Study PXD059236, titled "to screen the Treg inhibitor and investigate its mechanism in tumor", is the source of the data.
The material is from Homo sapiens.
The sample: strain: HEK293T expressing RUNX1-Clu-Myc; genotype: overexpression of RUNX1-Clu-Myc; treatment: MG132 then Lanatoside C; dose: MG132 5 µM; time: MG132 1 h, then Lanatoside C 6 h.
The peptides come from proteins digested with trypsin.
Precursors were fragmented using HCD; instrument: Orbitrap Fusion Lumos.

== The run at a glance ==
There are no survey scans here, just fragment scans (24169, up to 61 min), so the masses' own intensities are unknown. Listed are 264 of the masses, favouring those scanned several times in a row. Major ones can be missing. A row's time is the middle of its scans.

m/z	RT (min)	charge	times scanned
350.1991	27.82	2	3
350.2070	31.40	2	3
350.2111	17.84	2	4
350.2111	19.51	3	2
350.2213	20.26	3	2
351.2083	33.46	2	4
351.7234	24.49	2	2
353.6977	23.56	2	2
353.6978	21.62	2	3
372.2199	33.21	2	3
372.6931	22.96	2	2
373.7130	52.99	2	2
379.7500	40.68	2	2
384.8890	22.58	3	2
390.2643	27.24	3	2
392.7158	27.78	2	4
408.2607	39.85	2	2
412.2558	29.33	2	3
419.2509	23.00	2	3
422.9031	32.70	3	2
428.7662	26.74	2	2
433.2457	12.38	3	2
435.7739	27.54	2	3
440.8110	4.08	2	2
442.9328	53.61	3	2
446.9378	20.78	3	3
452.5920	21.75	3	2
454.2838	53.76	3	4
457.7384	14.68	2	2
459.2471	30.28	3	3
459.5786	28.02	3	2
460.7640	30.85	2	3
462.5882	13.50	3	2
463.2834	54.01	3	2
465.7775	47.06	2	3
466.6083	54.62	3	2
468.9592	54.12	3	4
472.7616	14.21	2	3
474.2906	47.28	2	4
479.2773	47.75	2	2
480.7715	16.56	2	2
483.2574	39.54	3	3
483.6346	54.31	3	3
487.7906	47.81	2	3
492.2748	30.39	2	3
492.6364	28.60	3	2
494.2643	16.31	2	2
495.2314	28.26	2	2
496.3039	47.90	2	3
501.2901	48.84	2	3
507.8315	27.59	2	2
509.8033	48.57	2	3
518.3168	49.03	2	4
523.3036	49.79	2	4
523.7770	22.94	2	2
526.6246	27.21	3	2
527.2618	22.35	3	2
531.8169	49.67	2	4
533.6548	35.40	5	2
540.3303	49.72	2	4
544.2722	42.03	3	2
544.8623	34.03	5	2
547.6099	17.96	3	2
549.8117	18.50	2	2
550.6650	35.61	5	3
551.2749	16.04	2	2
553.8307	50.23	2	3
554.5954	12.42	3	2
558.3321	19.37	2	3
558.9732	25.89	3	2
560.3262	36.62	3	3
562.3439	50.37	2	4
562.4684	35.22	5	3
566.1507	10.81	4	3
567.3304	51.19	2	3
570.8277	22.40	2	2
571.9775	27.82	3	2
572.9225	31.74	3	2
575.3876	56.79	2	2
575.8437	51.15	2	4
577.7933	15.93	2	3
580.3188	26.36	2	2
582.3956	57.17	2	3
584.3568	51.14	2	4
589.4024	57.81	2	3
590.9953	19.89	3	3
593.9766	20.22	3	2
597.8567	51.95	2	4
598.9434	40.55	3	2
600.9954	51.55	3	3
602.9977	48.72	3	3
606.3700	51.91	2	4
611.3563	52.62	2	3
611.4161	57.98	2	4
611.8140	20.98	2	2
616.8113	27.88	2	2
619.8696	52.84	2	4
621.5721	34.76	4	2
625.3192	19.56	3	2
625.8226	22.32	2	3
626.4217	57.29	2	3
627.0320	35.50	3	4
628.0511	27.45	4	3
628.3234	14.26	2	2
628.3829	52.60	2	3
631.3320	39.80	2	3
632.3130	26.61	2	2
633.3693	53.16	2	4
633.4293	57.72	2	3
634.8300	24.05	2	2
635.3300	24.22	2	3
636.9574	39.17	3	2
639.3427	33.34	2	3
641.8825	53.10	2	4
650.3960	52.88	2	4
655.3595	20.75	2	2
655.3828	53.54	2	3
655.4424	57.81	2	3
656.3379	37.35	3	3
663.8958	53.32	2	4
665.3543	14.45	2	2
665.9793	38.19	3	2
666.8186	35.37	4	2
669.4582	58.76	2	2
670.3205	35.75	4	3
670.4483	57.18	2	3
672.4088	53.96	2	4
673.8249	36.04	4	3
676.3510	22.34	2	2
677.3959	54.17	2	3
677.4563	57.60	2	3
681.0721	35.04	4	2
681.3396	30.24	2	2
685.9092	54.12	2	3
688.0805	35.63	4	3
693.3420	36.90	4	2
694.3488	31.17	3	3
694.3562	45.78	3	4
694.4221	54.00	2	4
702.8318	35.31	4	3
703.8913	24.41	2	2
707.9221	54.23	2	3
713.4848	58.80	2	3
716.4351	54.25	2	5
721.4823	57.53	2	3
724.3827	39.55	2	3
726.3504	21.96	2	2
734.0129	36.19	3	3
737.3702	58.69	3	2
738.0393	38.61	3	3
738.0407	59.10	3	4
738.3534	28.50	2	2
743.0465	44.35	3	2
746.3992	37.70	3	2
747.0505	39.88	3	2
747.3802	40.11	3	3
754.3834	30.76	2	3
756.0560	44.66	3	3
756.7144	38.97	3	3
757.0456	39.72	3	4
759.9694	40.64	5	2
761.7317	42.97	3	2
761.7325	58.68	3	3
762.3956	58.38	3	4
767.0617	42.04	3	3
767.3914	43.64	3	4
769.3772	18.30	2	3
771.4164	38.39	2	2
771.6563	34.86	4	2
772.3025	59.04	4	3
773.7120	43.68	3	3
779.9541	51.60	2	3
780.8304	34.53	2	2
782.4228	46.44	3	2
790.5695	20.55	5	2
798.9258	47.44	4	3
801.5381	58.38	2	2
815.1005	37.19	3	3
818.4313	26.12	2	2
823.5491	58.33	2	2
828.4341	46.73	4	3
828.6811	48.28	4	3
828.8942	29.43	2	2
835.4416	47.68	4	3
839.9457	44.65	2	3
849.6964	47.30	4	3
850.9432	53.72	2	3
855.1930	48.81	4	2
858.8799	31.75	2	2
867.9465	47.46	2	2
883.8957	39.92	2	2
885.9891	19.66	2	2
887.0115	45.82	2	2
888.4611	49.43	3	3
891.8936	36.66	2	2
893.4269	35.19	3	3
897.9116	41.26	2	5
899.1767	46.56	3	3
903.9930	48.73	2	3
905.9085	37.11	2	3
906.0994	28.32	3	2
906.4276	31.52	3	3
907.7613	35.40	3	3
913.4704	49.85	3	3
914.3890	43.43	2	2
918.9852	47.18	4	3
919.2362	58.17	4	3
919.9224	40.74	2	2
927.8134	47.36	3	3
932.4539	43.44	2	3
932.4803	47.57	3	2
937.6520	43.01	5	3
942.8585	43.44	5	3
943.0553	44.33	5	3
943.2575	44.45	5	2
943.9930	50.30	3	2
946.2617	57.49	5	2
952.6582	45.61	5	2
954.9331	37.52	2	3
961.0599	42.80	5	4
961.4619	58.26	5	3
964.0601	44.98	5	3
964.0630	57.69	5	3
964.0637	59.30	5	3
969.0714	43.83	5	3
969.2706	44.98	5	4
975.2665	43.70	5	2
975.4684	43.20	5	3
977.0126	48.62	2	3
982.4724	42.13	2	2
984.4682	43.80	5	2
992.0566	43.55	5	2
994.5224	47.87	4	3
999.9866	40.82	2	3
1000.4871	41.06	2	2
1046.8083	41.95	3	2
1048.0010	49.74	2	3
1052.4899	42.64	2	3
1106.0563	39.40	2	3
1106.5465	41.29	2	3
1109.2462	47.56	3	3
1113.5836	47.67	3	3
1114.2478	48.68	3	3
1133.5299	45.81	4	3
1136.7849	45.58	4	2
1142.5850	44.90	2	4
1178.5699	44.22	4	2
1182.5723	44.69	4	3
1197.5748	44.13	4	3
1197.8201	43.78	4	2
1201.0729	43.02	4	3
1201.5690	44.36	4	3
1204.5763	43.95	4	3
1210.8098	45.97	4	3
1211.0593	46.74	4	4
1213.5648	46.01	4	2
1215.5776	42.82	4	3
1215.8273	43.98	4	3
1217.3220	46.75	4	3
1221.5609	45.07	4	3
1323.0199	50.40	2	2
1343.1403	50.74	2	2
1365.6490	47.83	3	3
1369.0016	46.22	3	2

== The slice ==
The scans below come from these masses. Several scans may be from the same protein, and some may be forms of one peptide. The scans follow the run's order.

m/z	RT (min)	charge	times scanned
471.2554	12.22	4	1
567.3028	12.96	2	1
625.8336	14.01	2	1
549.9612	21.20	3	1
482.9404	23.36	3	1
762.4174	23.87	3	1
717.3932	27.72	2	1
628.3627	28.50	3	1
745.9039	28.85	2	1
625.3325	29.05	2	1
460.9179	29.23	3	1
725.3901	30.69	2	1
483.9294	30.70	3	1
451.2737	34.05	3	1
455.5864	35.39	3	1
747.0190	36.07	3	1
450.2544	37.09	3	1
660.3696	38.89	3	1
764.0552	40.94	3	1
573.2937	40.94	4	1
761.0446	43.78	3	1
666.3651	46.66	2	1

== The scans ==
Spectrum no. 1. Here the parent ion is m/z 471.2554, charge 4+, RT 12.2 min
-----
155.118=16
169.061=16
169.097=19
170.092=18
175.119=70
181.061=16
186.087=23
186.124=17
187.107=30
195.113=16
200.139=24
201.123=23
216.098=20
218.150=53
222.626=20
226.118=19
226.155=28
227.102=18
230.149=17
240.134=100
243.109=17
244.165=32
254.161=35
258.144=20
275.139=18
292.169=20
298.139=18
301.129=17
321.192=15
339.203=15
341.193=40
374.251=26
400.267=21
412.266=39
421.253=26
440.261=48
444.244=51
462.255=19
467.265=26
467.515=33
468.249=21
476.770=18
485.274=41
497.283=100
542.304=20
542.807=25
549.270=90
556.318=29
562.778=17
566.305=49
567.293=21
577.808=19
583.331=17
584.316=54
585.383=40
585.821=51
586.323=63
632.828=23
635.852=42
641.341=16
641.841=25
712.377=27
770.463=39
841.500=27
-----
Best candidate: RPSVGSQSNQAGQGKRPK
Reliability: 99%
Lower-ranked matches: none close
From: Histone lysine demethylase PHF8 (PHF8, Q9UPP1)
Ion assignments:
y2-H2O 226.155
int(GQG) 243.109
y2 244.165
b2 254.161
b3 341.193
y3 400.267
a4 412.266
y8++ 421.253
b4 440.261
y9-NH3++ 476.770
b5 497.283
y10++ 542.304
y10++ 13C 542.807
a6 556.318
b6-H2O 566.305
b6-NH3 567.293
b6 584.316
y5 585.383
y11++ 585.821
y11++ 13C 586.323
y12-NH3++ 641.341
b7 712.377
y7 770.463
y8 841.500

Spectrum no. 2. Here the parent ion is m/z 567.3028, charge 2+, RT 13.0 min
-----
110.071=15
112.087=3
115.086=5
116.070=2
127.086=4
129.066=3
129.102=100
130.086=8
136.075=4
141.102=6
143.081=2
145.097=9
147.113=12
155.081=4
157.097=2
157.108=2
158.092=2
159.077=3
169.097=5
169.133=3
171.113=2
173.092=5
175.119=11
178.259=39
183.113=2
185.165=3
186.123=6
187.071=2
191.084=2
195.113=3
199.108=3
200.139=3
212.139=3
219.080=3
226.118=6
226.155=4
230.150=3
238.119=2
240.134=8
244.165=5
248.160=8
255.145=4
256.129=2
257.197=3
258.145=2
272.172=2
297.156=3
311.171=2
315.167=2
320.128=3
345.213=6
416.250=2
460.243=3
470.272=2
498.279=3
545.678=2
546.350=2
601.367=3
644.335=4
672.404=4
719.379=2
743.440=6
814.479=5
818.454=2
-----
Best candidate: TAM[Oxidation]AAAK[Carbamidomethyl]APTK
Reliability: 90%
Lower-ranked matches: none close
From: Large ribosomal subunit protein eL24 (RPL24, P83731)
Ion assignments:
y1-H2O 129.102
y1-NH3 130.086
a2 145.097
y1 147.113
b2-H2O 155.081
b2 173.092
y2-H2O 230.150
y2 248.160
b3-CH4SO 256.129
b3 320.128
y3 345.213
y4 416.250
y5 601.367
y6 672.404
y7 743.440
y8 814.479

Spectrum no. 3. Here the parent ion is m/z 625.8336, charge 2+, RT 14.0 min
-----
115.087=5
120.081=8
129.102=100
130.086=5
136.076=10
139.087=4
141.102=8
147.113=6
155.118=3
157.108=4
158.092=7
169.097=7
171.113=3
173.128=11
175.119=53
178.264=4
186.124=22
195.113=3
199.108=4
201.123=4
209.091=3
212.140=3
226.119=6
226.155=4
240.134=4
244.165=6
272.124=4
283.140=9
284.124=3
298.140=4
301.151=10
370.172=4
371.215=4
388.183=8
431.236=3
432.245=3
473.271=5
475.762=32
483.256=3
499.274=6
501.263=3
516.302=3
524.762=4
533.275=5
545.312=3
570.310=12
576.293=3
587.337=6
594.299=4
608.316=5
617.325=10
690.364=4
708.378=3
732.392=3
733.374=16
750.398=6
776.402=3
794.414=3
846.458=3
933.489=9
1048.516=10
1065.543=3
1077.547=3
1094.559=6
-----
Best candidate: GKDSLYAQGRR
Reliability: 99%
Lower-ranked matches: none close
From: Ribosomal protein eL42-like (RPL36AL, Q969Q0)
Ion assignments:
Y immonium 136.076
y1-H2O 157.108
y1-NH3 158.092
b2-NH3 169.097
int(SL-CO) 173.128
y1 175.119
b2 186.124
int(SL) 201.123
b3-H2O 283.140
b3-NH3 284.124
b3 301.151
b4-H2O 370.172
y3-NH3 371.215
b4 388.183
y7++ 432.245
a5 473.271
y8++ 475.762
b5-H2O 483.256
y4-NH3 499.274
b5 501.263
y4 516.302
y9-NH3++ 524.762
y9++ 533.275
y5-NH3 570.310
y5 587.337
prec-NH3++ 617.325
y6-NH3 733.374
y6 750.398
y7-NH3 846.458
y8-NH3 933.489
y9-NH3 1048.516
y9 1065.543

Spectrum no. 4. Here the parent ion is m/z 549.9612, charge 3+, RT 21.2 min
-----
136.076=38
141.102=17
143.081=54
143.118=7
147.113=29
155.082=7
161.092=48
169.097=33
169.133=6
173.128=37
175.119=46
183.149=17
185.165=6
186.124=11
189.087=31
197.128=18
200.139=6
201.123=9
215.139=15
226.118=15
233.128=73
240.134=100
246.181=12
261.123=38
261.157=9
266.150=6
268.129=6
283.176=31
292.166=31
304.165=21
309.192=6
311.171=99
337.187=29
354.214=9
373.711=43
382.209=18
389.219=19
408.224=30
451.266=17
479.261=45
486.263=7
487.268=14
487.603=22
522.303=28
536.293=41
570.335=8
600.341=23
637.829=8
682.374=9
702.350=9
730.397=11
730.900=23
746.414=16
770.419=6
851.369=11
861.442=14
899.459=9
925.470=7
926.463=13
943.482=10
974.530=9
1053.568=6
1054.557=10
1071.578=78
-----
Best candidate: STPYKPIDDRITNK
Reliability: 99%
Lower-ranked matches: none close
From: ATPase family gene 2 protein homolog A (AFG2A, Q8NB90)
Ion assignments:
Y immonium 136.076
y1 147.113
a2 161.092
b2 189.087
y2 261.157
b3-H2O 268.129
y6++ 373.711
int(PYK) 389.219
int(DRIT) 486.263
y12+++ 487.268
y12+++ 13C 487.603
y9++ 536.293
y10++ 600.341
y12++ 730.397
y6 746.414
y7 861.442
y8 974.530
y9-H2O 1053.568
y9-NH3 1054.557
y9 1071.578

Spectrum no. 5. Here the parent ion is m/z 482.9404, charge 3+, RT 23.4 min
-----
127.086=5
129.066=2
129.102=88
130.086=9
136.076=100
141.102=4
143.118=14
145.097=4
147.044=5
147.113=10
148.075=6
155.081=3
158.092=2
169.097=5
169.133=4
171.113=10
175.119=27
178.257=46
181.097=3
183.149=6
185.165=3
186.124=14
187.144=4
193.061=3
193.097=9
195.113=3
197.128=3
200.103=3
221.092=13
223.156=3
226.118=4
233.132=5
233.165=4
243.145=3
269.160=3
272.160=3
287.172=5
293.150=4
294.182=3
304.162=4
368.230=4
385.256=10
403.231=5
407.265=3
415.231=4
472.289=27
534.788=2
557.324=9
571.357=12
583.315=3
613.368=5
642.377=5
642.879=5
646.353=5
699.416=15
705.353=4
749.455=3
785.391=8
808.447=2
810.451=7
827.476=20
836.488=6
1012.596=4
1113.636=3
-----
Best candidate: YGLTGKQQVSPIR
Reliability: 99%
Lower-ranked matches: none close
From: ATP-binding cassette sub-family F member 2 (ABCF2, Q9UG63)
Ion assignments:
Y immonium 136.076
int(GL-CO) 143.118
y1-NH3 158.092
int(GL) 171.113
y1 175.119
int(GK) 186.124
a2 193.097
b2 221.092
int(TGK-H2O) 269.160
int(GLT) 272.160
int(TGK) 287.172
y3-NH3 368.230
y3 385.256
int(TGKQ) 415.231
y4 472.289
y10++ 557.324
y5 571.357
y12++ 642.377
y12++ 13C 642.879
y6 699.416
y7-NH3 810.451
y7 827.476
y9 1012.596
y10 1113.636

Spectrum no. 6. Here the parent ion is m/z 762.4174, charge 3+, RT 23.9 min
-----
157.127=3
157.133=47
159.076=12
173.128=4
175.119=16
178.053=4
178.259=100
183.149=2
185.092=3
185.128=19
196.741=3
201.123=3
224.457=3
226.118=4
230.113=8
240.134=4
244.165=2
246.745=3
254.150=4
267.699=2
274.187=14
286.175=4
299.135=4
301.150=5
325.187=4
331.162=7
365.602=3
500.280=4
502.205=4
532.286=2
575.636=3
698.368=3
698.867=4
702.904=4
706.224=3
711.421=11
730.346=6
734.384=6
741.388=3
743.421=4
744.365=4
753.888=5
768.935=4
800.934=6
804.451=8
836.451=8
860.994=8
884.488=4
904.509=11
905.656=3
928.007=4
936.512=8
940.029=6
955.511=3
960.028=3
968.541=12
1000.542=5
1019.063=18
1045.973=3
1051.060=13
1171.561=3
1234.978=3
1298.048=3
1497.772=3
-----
Best candidate: AITGASLADIM[Oxidation]AKRNQKPEVR
Reliability: 90%
Lower-ranked matches: none close
From: Large ribosomal subunit protein eL24 (RPL24, P83731)
Ion assignments:
a2 157.133
y1 175.119
b2 185.128
int(TGA) 230.113
y2 274.187
b3 286.175
b4-H2O 325.187
y4 500.280
y12-CH4SO++ 711.421
y12++ 743.421
y13-CH4SO++ 768.935
y13++ 800.934
y14-CH4SO++ 804.451
y14++ 836.451
b17-H2O++ 884.488
y16-CH4SO++ 904.509
y16++ 936.512
y18-CH4SO++ 968.541
y18++ 1000.542
y19-CH4SO++ 1019.063
y19++ 1051.060

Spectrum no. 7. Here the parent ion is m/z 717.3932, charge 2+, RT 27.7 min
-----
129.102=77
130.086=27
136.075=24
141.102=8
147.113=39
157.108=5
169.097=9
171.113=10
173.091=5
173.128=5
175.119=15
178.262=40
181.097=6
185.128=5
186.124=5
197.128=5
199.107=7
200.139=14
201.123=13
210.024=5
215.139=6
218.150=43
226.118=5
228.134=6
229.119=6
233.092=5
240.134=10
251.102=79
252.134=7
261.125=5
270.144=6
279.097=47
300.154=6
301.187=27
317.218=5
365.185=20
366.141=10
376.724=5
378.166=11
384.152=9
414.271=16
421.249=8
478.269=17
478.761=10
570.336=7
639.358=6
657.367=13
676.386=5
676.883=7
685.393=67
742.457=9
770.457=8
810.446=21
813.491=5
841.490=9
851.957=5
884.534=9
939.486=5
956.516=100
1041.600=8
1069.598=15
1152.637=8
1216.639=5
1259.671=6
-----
Best candidate: RAITGASLADIM[Oxidation]AK
Reliability: 99%
Lower-ranked matches: none close
From: Large ribosomal subunit protein eL24 (RPL24, P83731)
Ion assignments:
y1-H2O 129.102
y1-NH3 130.086
y1 147.113
y2-H2O 200.139
y2-NH3 201.123
y2 218.150
int(LAD) 300.154
y3-CH4SO 301.187
y3 365.185
b8-H2O++ 376.724
y4-CH4SO 414.271
b9++ 421.249
y4 478.269
b10++ 478.761
b6 570.336
b7-H2O 639.358
b7 657.367
prec-CH4SO++ 685.393
a8 742.457
b8 770.457
a9 813.491
b9 841.490
b10-NH3 939.486
b10 956.516
a11 1041.600
b11 1069.598
b12-CH4SO 1152.637
b12 1216.639
y13-H2O 1259.671

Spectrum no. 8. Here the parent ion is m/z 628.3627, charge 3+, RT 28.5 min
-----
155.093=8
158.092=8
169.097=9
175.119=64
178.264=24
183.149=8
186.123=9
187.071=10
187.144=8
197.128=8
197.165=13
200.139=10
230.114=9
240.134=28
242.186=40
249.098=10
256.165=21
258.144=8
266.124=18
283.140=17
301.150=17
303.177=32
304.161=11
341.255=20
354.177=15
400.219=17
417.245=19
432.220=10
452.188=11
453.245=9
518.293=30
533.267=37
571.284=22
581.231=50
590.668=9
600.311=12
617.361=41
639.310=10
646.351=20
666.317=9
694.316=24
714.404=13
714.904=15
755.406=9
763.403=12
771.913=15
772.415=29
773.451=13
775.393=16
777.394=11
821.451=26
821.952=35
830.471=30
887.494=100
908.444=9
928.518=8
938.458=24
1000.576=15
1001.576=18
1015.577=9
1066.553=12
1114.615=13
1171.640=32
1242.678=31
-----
Best candidate: unassigned
Seems to contain ions of: HQEGEIFDTEKEKYEITEQR (4+), giving y1 175.119, b2 266.124, y2 303.177, y3 432.220, b4 452.188, y4 533.267, b5 581.231, y5 646.351, b6 694.316, y6 775.393, y7 938.458, y8 1066.553

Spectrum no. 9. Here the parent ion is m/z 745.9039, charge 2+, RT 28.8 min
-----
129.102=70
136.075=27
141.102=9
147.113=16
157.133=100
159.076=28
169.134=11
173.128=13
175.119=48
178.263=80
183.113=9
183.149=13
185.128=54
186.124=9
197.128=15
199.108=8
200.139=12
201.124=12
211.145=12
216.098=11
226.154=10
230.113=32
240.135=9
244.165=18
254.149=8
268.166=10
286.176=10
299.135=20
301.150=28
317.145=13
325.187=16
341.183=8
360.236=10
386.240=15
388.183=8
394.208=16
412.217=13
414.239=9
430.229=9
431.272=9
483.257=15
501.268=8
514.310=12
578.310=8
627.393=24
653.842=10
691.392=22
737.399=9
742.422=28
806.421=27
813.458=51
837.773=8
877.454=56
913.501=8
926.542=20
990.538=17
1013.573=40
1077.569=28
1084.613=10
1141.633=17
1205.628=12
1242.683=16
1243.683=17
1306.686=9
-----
Against scan 6, this peptide measures about 794.44 Da lighter. Recurring here: that scan's b2, b3 and y1. Moved by the same mass, divided by the ion's charge: that scan's y19++ to 653.842 (y12++ here).
Best candidate: AITGASLADIM[Oxidation]AK[Carbamidomethyl]R
Reliability: 90%
Lower-ranked matches: none close
From: Large ribosomal subunit protein eL24 (RPL24, P83731)
Ion assignments:
a2 157.133
y1 175.119
b2 185.128
int(GAS) 216.098
int(TGA) 230.113
b3-H2O 268.166
b3 286.176
int(TGAS) 317.145
b4-H2O 325.187
y2 360.236
a5 386.240
b5 414.239
y7-H2O++ 430.229
y3 431.272
b6-H2O 483.257
b6 501.268
y4-CH4SO 514.310
y4 578.310
y5-CH4SO 627.393
y12++ 653.842
y5 691.392
y6-CH4SO 742.422
y6 806.421
y7-CH4SO 813.458
y7 877.454
b10 913.501
y8-CH4SO 926.542
y8 990.538
y9-CH4SO 1013.573
y9 1077.569
y10-CH4SO 1084.613
y11-CH4SO 1141.633
y11 1205.628
y12-CH4SO 1242.683
y12-CH4SO 13C 1243.683
y12 1306.686

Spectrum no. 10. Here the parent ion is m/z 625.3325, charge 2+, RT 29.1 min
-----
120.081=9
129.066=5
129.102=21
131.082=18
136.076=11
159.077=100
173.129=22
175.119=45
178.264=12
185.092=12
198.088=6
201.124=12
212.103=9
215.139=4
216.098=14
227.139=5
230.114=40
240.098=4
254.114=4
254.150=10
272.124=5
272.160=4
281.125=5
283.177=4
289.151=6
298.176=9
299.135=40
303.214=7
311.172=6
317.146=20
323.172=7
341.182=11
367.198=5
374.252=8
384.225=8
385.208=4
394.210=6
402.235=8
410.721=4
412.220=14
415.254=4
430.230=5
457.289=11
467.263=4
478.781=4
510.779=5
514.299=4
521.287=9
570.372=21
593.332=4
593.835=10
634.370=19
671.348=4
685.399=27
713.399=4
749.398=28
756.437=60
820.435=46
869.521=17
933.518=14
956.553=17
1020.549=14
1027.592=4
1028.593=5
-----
Best candidate: TGASLADIM[Oxidation]AKR
Reliability: 99%
Lower-ranked matches: none close
From: Large ribosomal subunit protein eL24 (RPL24, P83731)
Ion assignments:
int(GA) 129.066
a2 131.082
b2 159.077
int(SL-CO) 173.129
y1 175.119
int(GAS-H2O) 198.088
int(SL) 201.124
b3-H2O 212.103
int(GAS) 216.098
b3 230.114
int(ASL-H2O) 254.150
int(ASL) 272.160
a4 289.151
b4-H2O 299.135
y2 303.214
b4 317.146
y3 374.252
a5 402.235
y7++ 410.721
b5-H2O 412.220
b5 430.230
y4-CH4SO 457.289
y8++ 467.263
y9-CH4SO++ 478.781
y9++ 510.779
y4 521.287
y5-CH4SO 570.372
prec-CH4SO++ 593.332
y5 634.370
y6-CH4SO 685.399
y6 749.398
y7-CH4SO 756.437
y7 820.435
y8-CH4SO 869.521
y8 933.518
y9-CH4SO 956.553
y9 1020.549
y10-CH4SO 1027.592
y10-CH4SO 13C 1028.593

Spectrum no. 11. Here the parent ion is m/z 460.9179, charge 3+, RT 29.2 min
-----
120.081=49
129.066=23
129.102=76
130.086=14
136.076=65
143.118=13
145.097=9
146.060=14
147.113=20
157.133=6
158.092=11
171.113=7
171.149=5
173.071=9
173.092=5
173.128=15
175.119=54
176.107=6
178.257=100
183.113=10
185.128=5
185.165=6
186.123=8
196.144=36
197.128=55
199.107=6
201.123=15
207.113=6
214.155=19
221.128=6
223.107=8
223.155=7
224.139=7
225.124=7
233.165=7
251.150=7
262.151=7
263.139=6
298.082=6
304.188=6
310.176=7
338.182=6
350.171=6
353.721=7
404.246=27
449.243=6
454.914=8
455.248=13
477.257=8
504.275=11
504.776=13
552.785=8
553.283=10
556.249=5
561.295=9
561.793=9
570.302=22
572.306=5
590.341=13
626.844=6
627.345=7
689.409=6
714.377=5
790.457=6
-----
Best candidate: QINW[Dioxidation]TVLYRR
Reliability: 90%
Lower-ranked matches: none close
From: Large ribosomal subunit protein eL24 (RPL24, P83731)
Ion assignments:
Y immonium 136.076
y1-NH3 158.092
y1 175.119
a2 214.155
b2-H2O 224.139
b2-NH3 225.124
y4++ 304.188
b3-H2O 338.182
y5++ 353.721
y6++ 404.246
prec-H2O+++ 454.914
prec-H2O+++ 13C 455.248
y3-NH3 477.257
y7-H2O++ 504.275
y7-H2O++ 13C 504.776
b4-H2O 556.249
y8-H2O++ 561.295
y8-NH3++ 561.793
y8++ 570.302
y4-NH3 590.341
y9++ 626.844
y9++ 13C 627.345
y5-NH3 689.409
y6-NH3 790.457

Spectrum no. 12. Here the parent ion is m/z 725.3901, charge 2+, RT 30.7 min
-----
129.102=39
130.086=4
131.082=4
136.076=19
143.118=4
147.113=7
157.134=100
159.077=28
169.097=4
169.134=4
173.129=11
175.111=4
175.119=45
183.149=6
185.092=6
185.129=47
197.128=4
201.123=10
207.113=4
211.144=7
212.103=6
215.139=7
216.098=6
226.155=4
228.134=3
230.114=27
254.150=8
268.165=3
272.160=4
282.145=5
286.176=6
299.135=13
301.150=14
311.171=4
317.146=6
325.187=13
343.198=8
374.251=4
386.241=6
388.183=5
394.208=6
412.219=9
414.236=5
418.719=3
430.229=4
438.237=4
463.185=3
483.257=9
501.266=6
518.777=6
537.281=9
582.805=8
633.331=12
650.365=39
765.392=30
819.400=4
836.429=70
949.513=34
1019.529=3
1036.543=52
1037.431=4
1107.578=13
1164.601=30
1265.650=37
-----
Compared with scan 9, the neutral mass is about 41.03 Da lighter. The peaks in common include that scan's b2, b3, b5, b6 and y1. Moved by the same mass: scan 9's y4 to 537.281, y5 to 650.365, y6 to 765.392, y7 to 836.429, y8 to 949.513.
Best candidate: AITGASLADIM[Dioxidation]AKR
Reliability: 90%
Lower-ranked matches: none close
From: Large ribosomal subunit protein eL24 (RPL24, P83731)
Ion assignments:
int(TG-CO) 131.082
a2 157.134
int(TG) 159.077
int(SL-CO) 173.129
y1 175.119
b2 185.129
int(IT-H2O) 197.128
int(SL) 201.123
int(TGA-H2O) 212.103
int(IT) 215.139
int(GAS) 216.098
int(TGA) 230.114
int(ITG-H2O) 254.150
b3-H2O 268.165
int(ITG) 272.160
b3 286.176
int(TGAS) 317.146
b4-H2O 325.187
b4 343.198
y3 374.251
a5 386.241
b5 414.236
y7++ 418.719
int(ADIM[Dioxidation]) 463.185
b6-H2O 483.257
b6 501.266
y9++ 518.777
y4 537.281
y11++ 582.805
y12++ 633.331
y5 650.365
y6 765.392
y7-NH3 819.400
y7 836.429
y8 949.513
y9 1036.543
y10 1107.578
y11 1164.601
y12 1265.650

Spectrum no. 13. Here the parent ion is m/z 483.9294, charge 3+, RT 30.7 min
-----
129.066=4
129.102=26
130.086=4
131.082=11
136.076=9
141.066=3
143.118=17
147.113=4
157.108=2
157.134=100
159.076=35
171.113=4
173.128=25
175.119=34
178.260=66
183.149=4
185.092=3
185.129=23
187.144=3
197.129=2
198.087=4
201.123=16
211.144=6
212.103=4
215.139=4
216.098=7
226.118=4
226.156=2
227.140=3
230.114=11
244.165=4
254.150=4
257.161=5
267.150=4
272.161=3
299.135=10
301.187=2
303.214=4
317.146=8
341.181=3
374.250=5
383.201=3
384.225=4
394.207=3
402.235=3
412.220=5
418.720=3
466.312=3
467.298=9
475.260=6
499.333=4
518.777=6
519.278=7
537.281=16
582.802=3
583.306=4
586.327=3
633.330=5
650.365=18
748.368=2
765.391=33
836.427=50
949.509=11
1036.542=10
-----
Same neutral mass as scan 12, at another charge and at about the same time. The peaks in common include scan 12's y6, y7, y7++, y8, y9, y9++, y11++ and y12++.
Best candidate: AITGASLADIM[Dioxidation]AKR
Reliability: 90%
Lower-ranked matches: none close
From: Large ribosomal subunit protein eL24 (RPL24, P83731)
Ion assignments:
int(GA) 129.066
int(TG-CO) 131.082
int(TG-H2O) 141.066
y1-H2O 157.108
a2 157.134
int(TG) 159.076
int(SL-CO) 173.128
y1 175.119
b2 185.129
int(IT-CO) 187.144
int(IT-H2O) 197.129
int(GAS-H2O) 198.087
int(SL) 201.123
int(TGA-H2O) 212.103
int(IT) 215.139
int(GAS) 216.098
int(TGA) 230.114
int(ITG-H2O) 254.150
int(ITG) 272.161
y2 303.214
int(TGAS) 317.146
y3 374.250
y6++ 383.201
y7++ 418.720
y8++ 475.260
y9++ 518.777
y9++ 13C 519.278
y4 537.281
y11++ 582.802
y11++ 13C 583.306
y12++ 633.330
y5 650.365
y6-NH3 748.368
y6 765.391
y7 836.427
y8 949.509
y9 1036.542

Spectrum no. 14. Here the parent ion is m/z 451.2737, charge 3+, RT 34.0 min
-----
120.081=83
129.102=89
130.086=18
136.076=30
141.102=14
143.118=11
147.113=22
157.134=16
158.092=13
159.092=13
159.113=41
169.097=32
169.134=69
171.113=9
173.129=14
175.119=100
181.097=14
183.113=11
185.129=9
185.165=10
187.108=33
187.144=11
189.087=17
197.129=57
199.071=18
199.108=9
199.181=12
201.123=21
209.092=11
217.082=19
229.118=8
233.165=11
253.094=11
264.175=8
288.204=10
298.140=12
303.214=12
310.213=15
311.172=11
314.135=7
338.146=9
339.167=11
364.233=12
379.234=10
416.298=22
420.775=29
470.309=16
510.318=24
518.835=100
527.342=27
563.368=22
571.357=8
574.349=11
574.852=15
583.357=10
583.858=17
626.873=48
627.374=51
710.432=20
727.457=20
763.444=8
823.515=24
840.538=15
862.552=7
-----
Best candidate: VSEPVLSLPVRR
Reliability: 99%
Lower-ranked matches: none close
From: RNA demethylase ALKBH5 (ALKBH5, Q6P6C2)
Ion assignments:
y1-NH3 158.092
a2 159.113
b2-H2O 169.097
int(PV-CO) 169.134
int(LS-CO) 173.129
y1 175.119
int(LS-H2O) 183.113
b2 187.108
int(SE-CO) 189.087
int(PV) 197.129
int(SE-H2O) 199.071
int(LS) 201.123
int(SE) 217.082
y4++ 264.175
b3-H2O 298.140
int(PVL) 310.213
int(SEP) 314.135
y6++ 364.233
y7++ 420.775
y8++ 470.309
y4-NH3 510.318
y9++ 518.835
y4 527.342
y10-H2O++ 574.349
y10++ 583.357
y11++ 626.873
y11++ 13C 627.374
y6-NH3 710.432
y6 727.457
y7-NH3 823.515
y7 840.538

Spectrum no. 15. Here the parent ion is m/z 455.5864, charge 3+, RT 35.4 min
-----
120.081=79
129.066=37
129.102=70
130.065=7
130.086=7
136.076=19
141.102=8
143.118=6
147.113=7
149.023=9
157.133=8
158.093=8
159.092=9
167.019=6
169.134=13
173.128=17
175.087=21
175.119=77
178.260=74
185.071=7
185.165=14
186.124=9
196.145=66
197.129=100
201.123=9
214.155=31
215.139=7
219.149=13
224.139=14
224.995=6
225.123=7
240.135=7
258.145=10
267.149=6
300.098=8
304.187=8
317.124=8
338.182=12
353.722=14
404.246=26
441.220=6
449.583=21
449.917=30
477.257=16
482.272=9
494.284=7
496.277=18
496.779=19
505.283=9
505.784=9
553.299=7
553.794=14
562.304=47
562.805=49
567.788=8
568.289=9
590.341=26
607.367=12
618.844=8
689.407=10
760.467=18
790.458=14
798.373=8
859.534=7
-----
Against scan 11, this peptide measures about 15.99 Da lighter. Shared peaks include scan 11's y1, y4++, y5++ and y6++. Moved by the same mass, divided by the ion's charge: scan 11's y8++ to 562.304, y9++ to 618.844.
Best candidate: QINW[Oxidation]TVLYRR
Reliability: 90%
Lower-ranked matches: none close
From: Large ribosomal subunit protein eL24 (RPL24, P83731)
Ion assignments:
Y immonium 136.076
y1-NH3 158.093
W immonium 159.092
y1 175.119
a2 214.155
b2-H2O 224.139
b2-NH3 225.123
y4++ 304.187
b3-H2O 338.182
y5++ 353.722
y6++ 404.246
prec-H2O+++ 449.583
prec-H2O+++ 13C 449.917
y3-NH3 477.257
y3 494.284
y7-H2O++ 496.277
y7-H2O++ 13C 496.779
y7++ 505.283
y7++ 13C 505.784
y8-H2O++ 553.299
y8-NH3++ 553.794
y8++ 562.304
y8++ 13C 562.805
y4-NH3 590.341
y4 607.367
y9++ 618.844
y5-NH3 689.407
y6-NH3 790.458

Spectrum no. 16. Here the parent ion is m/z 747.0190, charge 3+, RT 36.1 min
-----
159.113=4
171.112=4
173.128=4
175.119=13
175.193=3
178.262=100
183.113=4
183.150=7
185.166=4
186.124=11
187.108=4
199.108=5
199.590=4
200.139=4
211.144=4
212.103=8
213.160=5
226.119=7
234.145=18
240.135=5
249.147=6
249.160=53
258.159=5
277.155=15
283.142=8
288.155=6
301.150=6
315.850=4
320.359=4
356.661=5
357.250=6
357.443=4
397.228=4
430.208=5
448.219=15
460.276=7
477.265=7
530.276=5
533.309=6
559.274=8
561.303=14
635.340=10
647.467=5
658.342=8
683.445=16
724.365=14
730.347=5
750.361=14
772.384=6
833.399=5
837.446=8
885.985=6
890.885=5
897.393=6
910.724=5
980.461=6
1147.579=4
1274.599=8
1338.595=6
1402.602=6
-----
Best candidate: IYFGKDIPNM[Oxidation]FM[Oxidation]DSAGSVSK
Reliability: 90%
Lower-ranked matches: none close
From: Erlin-2 (ERLIN2, O94905)
Ion assignments:
y2 234.145
a2 249.160
b2 277.155
int(GKD) 301.150
int(FGKD) 448.219
y5 477.265
y7 635.340
b6 724.365
y8 750.361
y9-CH4SO 833.399
b7 837.446
y9 897.393
y10-CH4SO 980.461
y13-CH4SO 1338.595
y13 1402.602

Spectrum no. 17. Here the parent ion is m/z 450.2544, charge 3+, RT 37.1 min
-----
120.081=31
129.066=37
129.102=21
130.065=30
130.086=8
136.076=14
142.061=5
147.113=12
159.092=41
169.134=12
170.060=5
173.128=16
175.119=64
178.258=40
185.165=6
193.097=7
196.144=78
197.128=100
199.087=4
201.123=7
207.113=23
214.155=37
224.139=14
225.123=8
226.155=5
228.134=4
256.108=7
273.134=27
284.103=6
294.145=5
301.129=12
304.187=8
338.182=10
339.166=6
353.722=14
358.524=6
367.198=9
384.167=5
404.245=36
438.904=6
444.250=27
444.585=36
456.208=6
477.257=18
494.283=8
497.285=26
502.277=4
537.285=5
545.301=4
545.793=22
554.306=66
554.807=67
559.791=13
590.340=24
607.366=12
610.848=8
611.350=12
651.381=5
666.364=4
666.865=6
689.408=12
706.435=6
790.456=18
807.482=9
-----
Against scan 15, this peptide measures about 16.00 Da lighter. Shared peaks include scan 15's y1, y3, y4, y4++, y5++ and y6++. Moved by the same mass, divided by the ion's charge: scan 15's y7++ to 497.285, y8++ to 554.306, y9++ to 610.848.
Best candidate: QINWTVLYRR
Reliability: 99%
Lower-ranked matches: none close
From: Large ribosomal subunit protein eL24 (RPL24, P83731)
Ion assignments:
Y immonium 136.076
W immonium 159.092
int(TV-CO) 173.128
y1 175.119
int(TV) 201.123
a2 214.155
b2-H2O 224.139
b2-NH3 225.123
int(IN) 228.134
int(NW-CO) 273.134
int(NW) 301.129
y4++ 304.187
b3-H2O 338.182
b3-NH3 339.166
y5++ 353.722
y6++ 404.245
prec-H2O+++ 444.250
prec-H2O+++ 13C 444.585
y3-NH3 477.257
y3 494.283
y7++ 497.285
y8-H2O++ 545.301
y8-NH3++ 545.793
y8++ 554.306
y8++ 13C 554.807
y4-NH3 590.340
y4 607.366
y9++ 610.848
y9++ 13C 611.350
y5-NH3 689.408
y5 706.435
y6-NH3 790.456
y6 807.482

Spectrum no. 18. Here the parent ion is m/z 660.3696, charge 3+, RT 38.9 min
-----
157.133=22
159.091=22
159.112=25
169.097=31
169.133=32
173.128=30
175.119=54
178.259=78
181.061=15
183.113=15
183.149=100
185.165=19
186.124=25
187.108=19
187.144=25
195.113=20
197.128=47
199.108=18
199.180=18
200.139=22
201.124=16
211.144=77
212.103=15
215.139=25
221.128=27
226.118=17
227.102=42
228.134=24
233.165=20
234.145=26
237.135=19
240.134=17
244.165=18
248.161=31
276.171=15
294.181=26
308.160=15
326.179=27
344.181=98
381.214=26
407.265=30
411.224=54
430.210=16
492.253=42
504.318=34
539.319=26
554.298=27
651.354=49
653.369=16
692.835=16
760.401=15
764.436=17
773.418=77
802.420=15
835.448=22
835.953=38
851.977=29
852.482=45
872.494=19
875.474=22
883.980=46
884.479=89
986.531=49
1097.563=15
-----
Best candidate: IPPPVIM[Oxidation]VQNVSFKYTK isolated at M+2
Reliability: 99%
Lower-ranked matches: none close
From: ATP-binding cassette sub-family F member 2 (ABCF2, Q9UG63)
Ion assignments:
a2 183.149
b2 211.144
y2 248.161
int(PPV) 294.181
int(PPVI) 407.265
y3 411.224
b5 504.318
y4 539.319
int(PPVIM[Oxidation]) 554.298
int(PPPVIM[Oxidation]) 651.354
int(PPVIM[Oxidation]V) 653.369
b7 764.436
y6 773.418
y14++ 835.448
y14++ 13C 835.953
y15-CH4SO++ 851.977
y15-CH4SO++ 13C 852.482
y7 872.494
y15++ 883.980
y15++ 13C 884.479
y8 986.531
y9-NH3 1097.563

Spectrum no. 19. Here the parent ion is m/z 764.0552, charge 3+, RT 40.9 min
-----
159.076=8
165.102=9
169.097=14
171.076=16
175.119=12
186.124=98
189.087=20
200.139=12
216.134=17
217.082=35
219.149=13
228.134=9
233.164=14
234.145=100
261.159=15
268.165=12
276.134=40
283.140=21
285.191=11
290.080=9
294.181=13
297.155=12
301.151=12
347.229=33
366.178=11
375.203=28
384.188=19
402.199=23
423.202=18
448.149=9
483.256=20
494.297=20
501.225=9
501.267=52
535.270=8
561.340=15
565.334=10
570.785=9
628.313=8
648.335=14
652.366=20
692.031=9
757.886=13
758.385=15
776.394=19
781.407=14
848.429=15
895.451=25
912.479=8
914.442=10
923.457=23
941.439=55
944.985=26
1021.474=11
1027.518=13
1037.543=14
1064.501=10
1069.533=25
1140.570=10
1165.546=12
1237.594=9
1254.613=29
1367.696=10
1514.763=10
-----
Best candidate: TDGKVFQFLNAKC[Carbamidomethyl]ESAFLSK
Reliability: 99%
Lower-ranked matches: none close
From: Large ribosomal subunit protein eL24 (RPL24, P83731)
Ion assignments:
int(SA) 159.076
int(GK) 186.124
a2 189.087
int(AK) 200.139
y2-H2O 216.134
b2 217.082
int(LN) 228.134
int(FL-CO) 233.164
y2 234.145
int(FL) 261.159
int(FQ) 276.134
int(GKV) 285.191
int(C[Carbamidomethyl]E) 290.080
int(DGK) 301.151
y3 347.229
int(VFQ) 375.203
b4-H2O 384.188
b4 402.199
int(FQF) 423.202
int(C[Carbamidomethyl]ESA) 448.149
b5-H2O 483.256
y4 494.297
b5 501.267
y9++ 535.270
y5 565.334
y10++ 570.785
b6 648.335
y6 652.366
y18+++ 692.031
y13++ 757.886
prec-NH3+++ 758.385
b7 776.394
y7 781.407
y15++ 895.451
b8 923.457
y8 941.439
y16++ 944.985
y18++ 1037.543
y9 1069.533
y10 1140.570
y11-NH3 1237.594
y11 1254.613
y12 1367.696
y13 1514.763

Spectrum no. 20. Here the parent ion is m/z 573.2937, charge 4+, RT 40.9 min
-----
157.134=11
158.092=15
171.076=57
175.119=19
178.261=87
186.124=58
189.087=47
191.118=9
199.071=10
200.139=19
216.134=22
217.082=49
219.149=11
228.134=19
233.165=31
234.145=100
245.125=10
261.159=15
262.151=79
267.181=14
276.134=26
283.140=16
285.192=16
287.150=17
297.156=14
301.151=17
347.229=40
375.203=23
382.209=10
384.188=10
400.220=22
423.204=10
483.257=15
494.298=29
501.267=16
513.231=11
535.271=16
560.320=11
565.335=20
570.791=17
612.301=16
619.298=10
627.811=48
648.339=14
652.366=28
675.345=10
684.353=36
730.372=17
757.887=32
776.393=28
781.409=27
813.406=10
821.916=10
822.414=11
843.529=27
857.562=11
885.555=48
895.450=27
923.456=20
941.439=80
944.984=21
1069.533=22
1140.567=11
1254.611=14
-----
The same neutral mass as scan 19, at another charge and at about the same time. Recurring here: that scan's y9, y9++, y10, y10++, y11, y13++, y15++ and y16++.
Best candidate: TDGKVFQFLNAKC[Carbamidomethyl]ESAFLSK
Reliability: 99%
Lower-ranked matches: none close
From: Large ribosomal subunit protein eL24 (RPL24, P83731)
Ion assignments:
int(GK) 186.124
a2 189.087
b2-H2O 199.071
int(AK) 200.139
y2-H2O 216.134
b2 217.082
int(LN) 228.134
int(FL-CO) 233.165
y2 234.145
int(FL) 261.159
int(FQ) 276.134
int(GKV) 285.192
int(DGK) 301.151
y3 347.229
int(VFQ) 375.203
b4-H2O 384.188
int(DGKV) 400.220
int(FQF) 423.204
b5-H2O 483.257
y4 494.298
b5 501.267
y9++ 535.271
y5 565.335
y10++ 570.791
y11-NH3++ 619.298
y11++ 627.811
b6 648.339
y6 652.366
y12-H2O++ 675.345
y12++ 684.353
y19+++ 730.372
y13++ 757.887
b7 776.393
y7 781.409
y14-NH3++ 813.406
y14++ 821.916
y14++ 13C 822.414
y15++ 895.450
b8 923.456
y8 941.439
y16++ 944.984
y9 1069.533
y10 1140.567
y11 1254.611

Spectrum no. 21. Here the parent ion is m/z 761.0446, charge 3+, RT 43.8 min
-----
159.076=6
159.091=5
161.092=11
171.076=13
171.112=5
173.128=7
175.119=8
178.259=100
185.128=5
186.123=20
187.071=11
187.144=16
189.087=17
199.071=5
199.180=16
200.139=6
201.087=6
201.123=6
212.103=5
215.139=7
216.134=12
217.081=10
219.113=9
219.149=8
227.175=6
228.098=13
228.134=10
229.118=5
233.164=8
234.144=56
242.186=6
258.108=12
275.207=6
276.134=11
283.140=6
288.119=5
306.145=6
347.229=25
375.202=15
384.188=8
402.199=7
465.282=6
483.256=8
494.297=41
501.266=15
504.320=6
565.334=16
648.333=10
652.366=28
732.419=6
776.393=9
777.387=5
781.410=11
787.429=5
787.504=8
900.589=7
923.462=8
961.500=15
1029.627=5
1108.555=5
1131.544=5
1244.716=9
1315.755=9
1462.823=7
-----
Against scan 19, the neutral mass is about 9.03 Da lighter. Shared peaks include scan 19's b7, b8, y2, y3, y4, y5, y6 and y7. Shifted by that mass: that scan's y10 to 1131.544.
Best candidate: TDGKVFQFLNAKC[Trioxidation]ESAFLSK
Reliability: 80%
Lower-ranked matches: another sequence or form - 20%
From: Large ribosomal subunit protein eL24 (RPL24, P83731), if the peptide is right
Ion assignments:
a2 189.087
b2-H2O 199.071
y2-H2O 216.134
b2 217.081
y2 234.144
int(ESA) 288.119
int(SAF) 306.145
y3 347.229
int(VFQ) 375.202
b4-H2O 384.188
b4 402.199
b5-H2O 483.256
y4 494.297
b5 501.266
y5 565.334
b6 648.333
y6 652.366
b7 776.393
y7 781.410
b8 923.462
y10 1131.544

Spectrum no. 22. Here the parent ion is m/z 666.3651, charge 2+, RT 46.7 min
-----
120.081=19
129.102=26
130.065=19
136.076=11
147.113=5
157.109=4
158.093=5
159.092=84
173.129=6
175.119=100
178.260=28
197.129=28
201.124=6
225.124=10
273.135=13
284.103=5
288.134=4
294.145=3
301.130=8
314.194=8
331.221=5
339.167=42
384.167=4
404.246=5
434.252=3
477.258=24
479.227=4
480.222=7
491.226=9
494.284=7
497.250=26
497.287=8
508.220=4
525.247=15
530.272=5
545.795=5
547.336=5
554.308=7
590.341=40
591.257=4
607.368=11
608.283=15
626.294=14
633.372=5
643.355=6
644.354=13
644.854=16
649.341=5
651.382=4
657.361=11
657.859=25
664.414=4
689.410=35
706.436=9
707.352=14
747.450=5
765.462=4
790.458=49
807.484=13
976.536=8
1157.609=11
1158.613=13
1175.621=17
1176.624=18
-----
Against scan 17, this peptide measures about 17.03 Da lighter. Recurring here: scan 17's y1, y3, y4, y5, y6, y6++, y7++ and y8++.
Best candidate: [Gln->pyro-Glu]-QINWTVLYRR
Reliability: 99%
Lower-ranked matches: none close
From: Large ribosomal subunit protein eL24 (RPL24, P83731)
Ion assignments:
Y immonium 136.076
y1-H2O 157.109
y1-NH3 158.093
W immonium 159.092
int(TV-CO) 173.129
y1 175.119
a2 197.129
int(TV) 201.124
b2 225.124
int(NW-CO) 273.135
int(WT) 288.134
int(NW) 301.130
y2-NH3 314.194
y2 331.221
b3 339.167
y6++ 404.246
y3-NH3 477.258
y3 494.284
a4 497.250
y7++ 497.287
b4-NH3 508.220
b4 525.247
y8-NH3++ 545.795
y8++ 554.308
y4-NH3 590.341
y4 607.368
b5-H2O 608.283
b5 626.294
prec-H2O++ 657.361
prec-NH3++ 657.859
y5-NH3 689.410
y5 706.436
b6-H2O 707.352
y6-NH3 790.458
y6 807.484
y7-NH3 976.536
b9 1157.609
b9 13C 1158.613

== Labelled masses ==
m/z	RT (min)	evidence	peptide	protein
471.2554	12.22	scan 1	RPSVGSQSNQAGQGKRPK	PHF8
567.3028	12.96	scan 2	TAM[Oxidation]AAAK[Carbamidomethyl]APTK	RPL24
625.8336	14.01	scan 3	GKDSLYAQGRR	RPL36AL
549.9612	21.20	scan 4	STPYKPIDDRITNK	AFG2A
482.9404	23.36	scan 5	YGLTGKQQVSPIR	ABCF2
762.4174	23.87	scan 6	AITGASLADIM[Oxidation]AKRNQKPEVR	RPL24
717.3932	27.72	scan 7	RAITGASLADIM[Oxidation]AK	RPL24
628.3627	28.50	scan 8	unassigned	-
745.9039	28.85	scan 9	AITGASLADIM[Oxidation]AK[Carbamidomethyl]R	RPL24
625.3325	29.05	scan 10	TGASLADIM[Oxidation]AKR	RPL24
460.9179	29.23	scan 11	QINW[Dioxidation]TVLYRR	RPL24
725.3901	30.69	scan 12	AITGASLADIM[Dioxidation]AKR	RPL24
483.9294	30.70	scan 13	AITGASLADIM[Dioxidation]AKR	RPL24
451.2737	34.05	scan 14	VSEPVLSLPVRR	ALKBH5
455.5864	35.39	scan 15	QINW[Oxidation]TVLYRR	RPL24
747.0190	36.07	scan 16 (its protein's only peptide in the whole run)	IYFGKDIPNM[Oxidation]FM[Oxidation]DSAGSVSK	ERLIN2 (rests on one peptide)
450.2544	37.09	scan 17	QINWTVLYRR	RPL24
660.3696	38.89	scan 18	IPPPVIM[Oxidation]VQNVSFKYTK isolated at M+2	ABCF2
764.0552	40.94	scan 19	TDGKVFQFLNAKC[Carbamidomethyl]ESAFLSK	RPL24
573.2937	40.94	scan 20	TDGKVFQFLNAKC[Carbamidomethyl]ESAFLSK	RPL24
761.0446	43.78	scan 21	TDGKVFQFLNAKC[Trioxidation]ESAFLSK (uncertain)	RPL24, if the peptide is right
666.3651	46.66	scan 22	[Gln->pyro-Glu]-QINWTVLYRR	RPL24

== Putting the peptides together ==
- Scans 2, 6, 7, 9, 10, 11, 12, 13, 15, 17, 19, 20 and 22: 7 peptides of Large ribosomal subunit protein eL24 (RPL24, P83731). These scans cover residues 24-43, 48-57, 80-101 and 125-135 of its 157 residues. Scan 21 may belong here too.
- Scans 5 and 18: 2 peptides of ATP-binding cassette sub-family F member 2 (ABCF2, Q9UG63). These scans cover residues 391-407 and 503-515 of its 623 residues.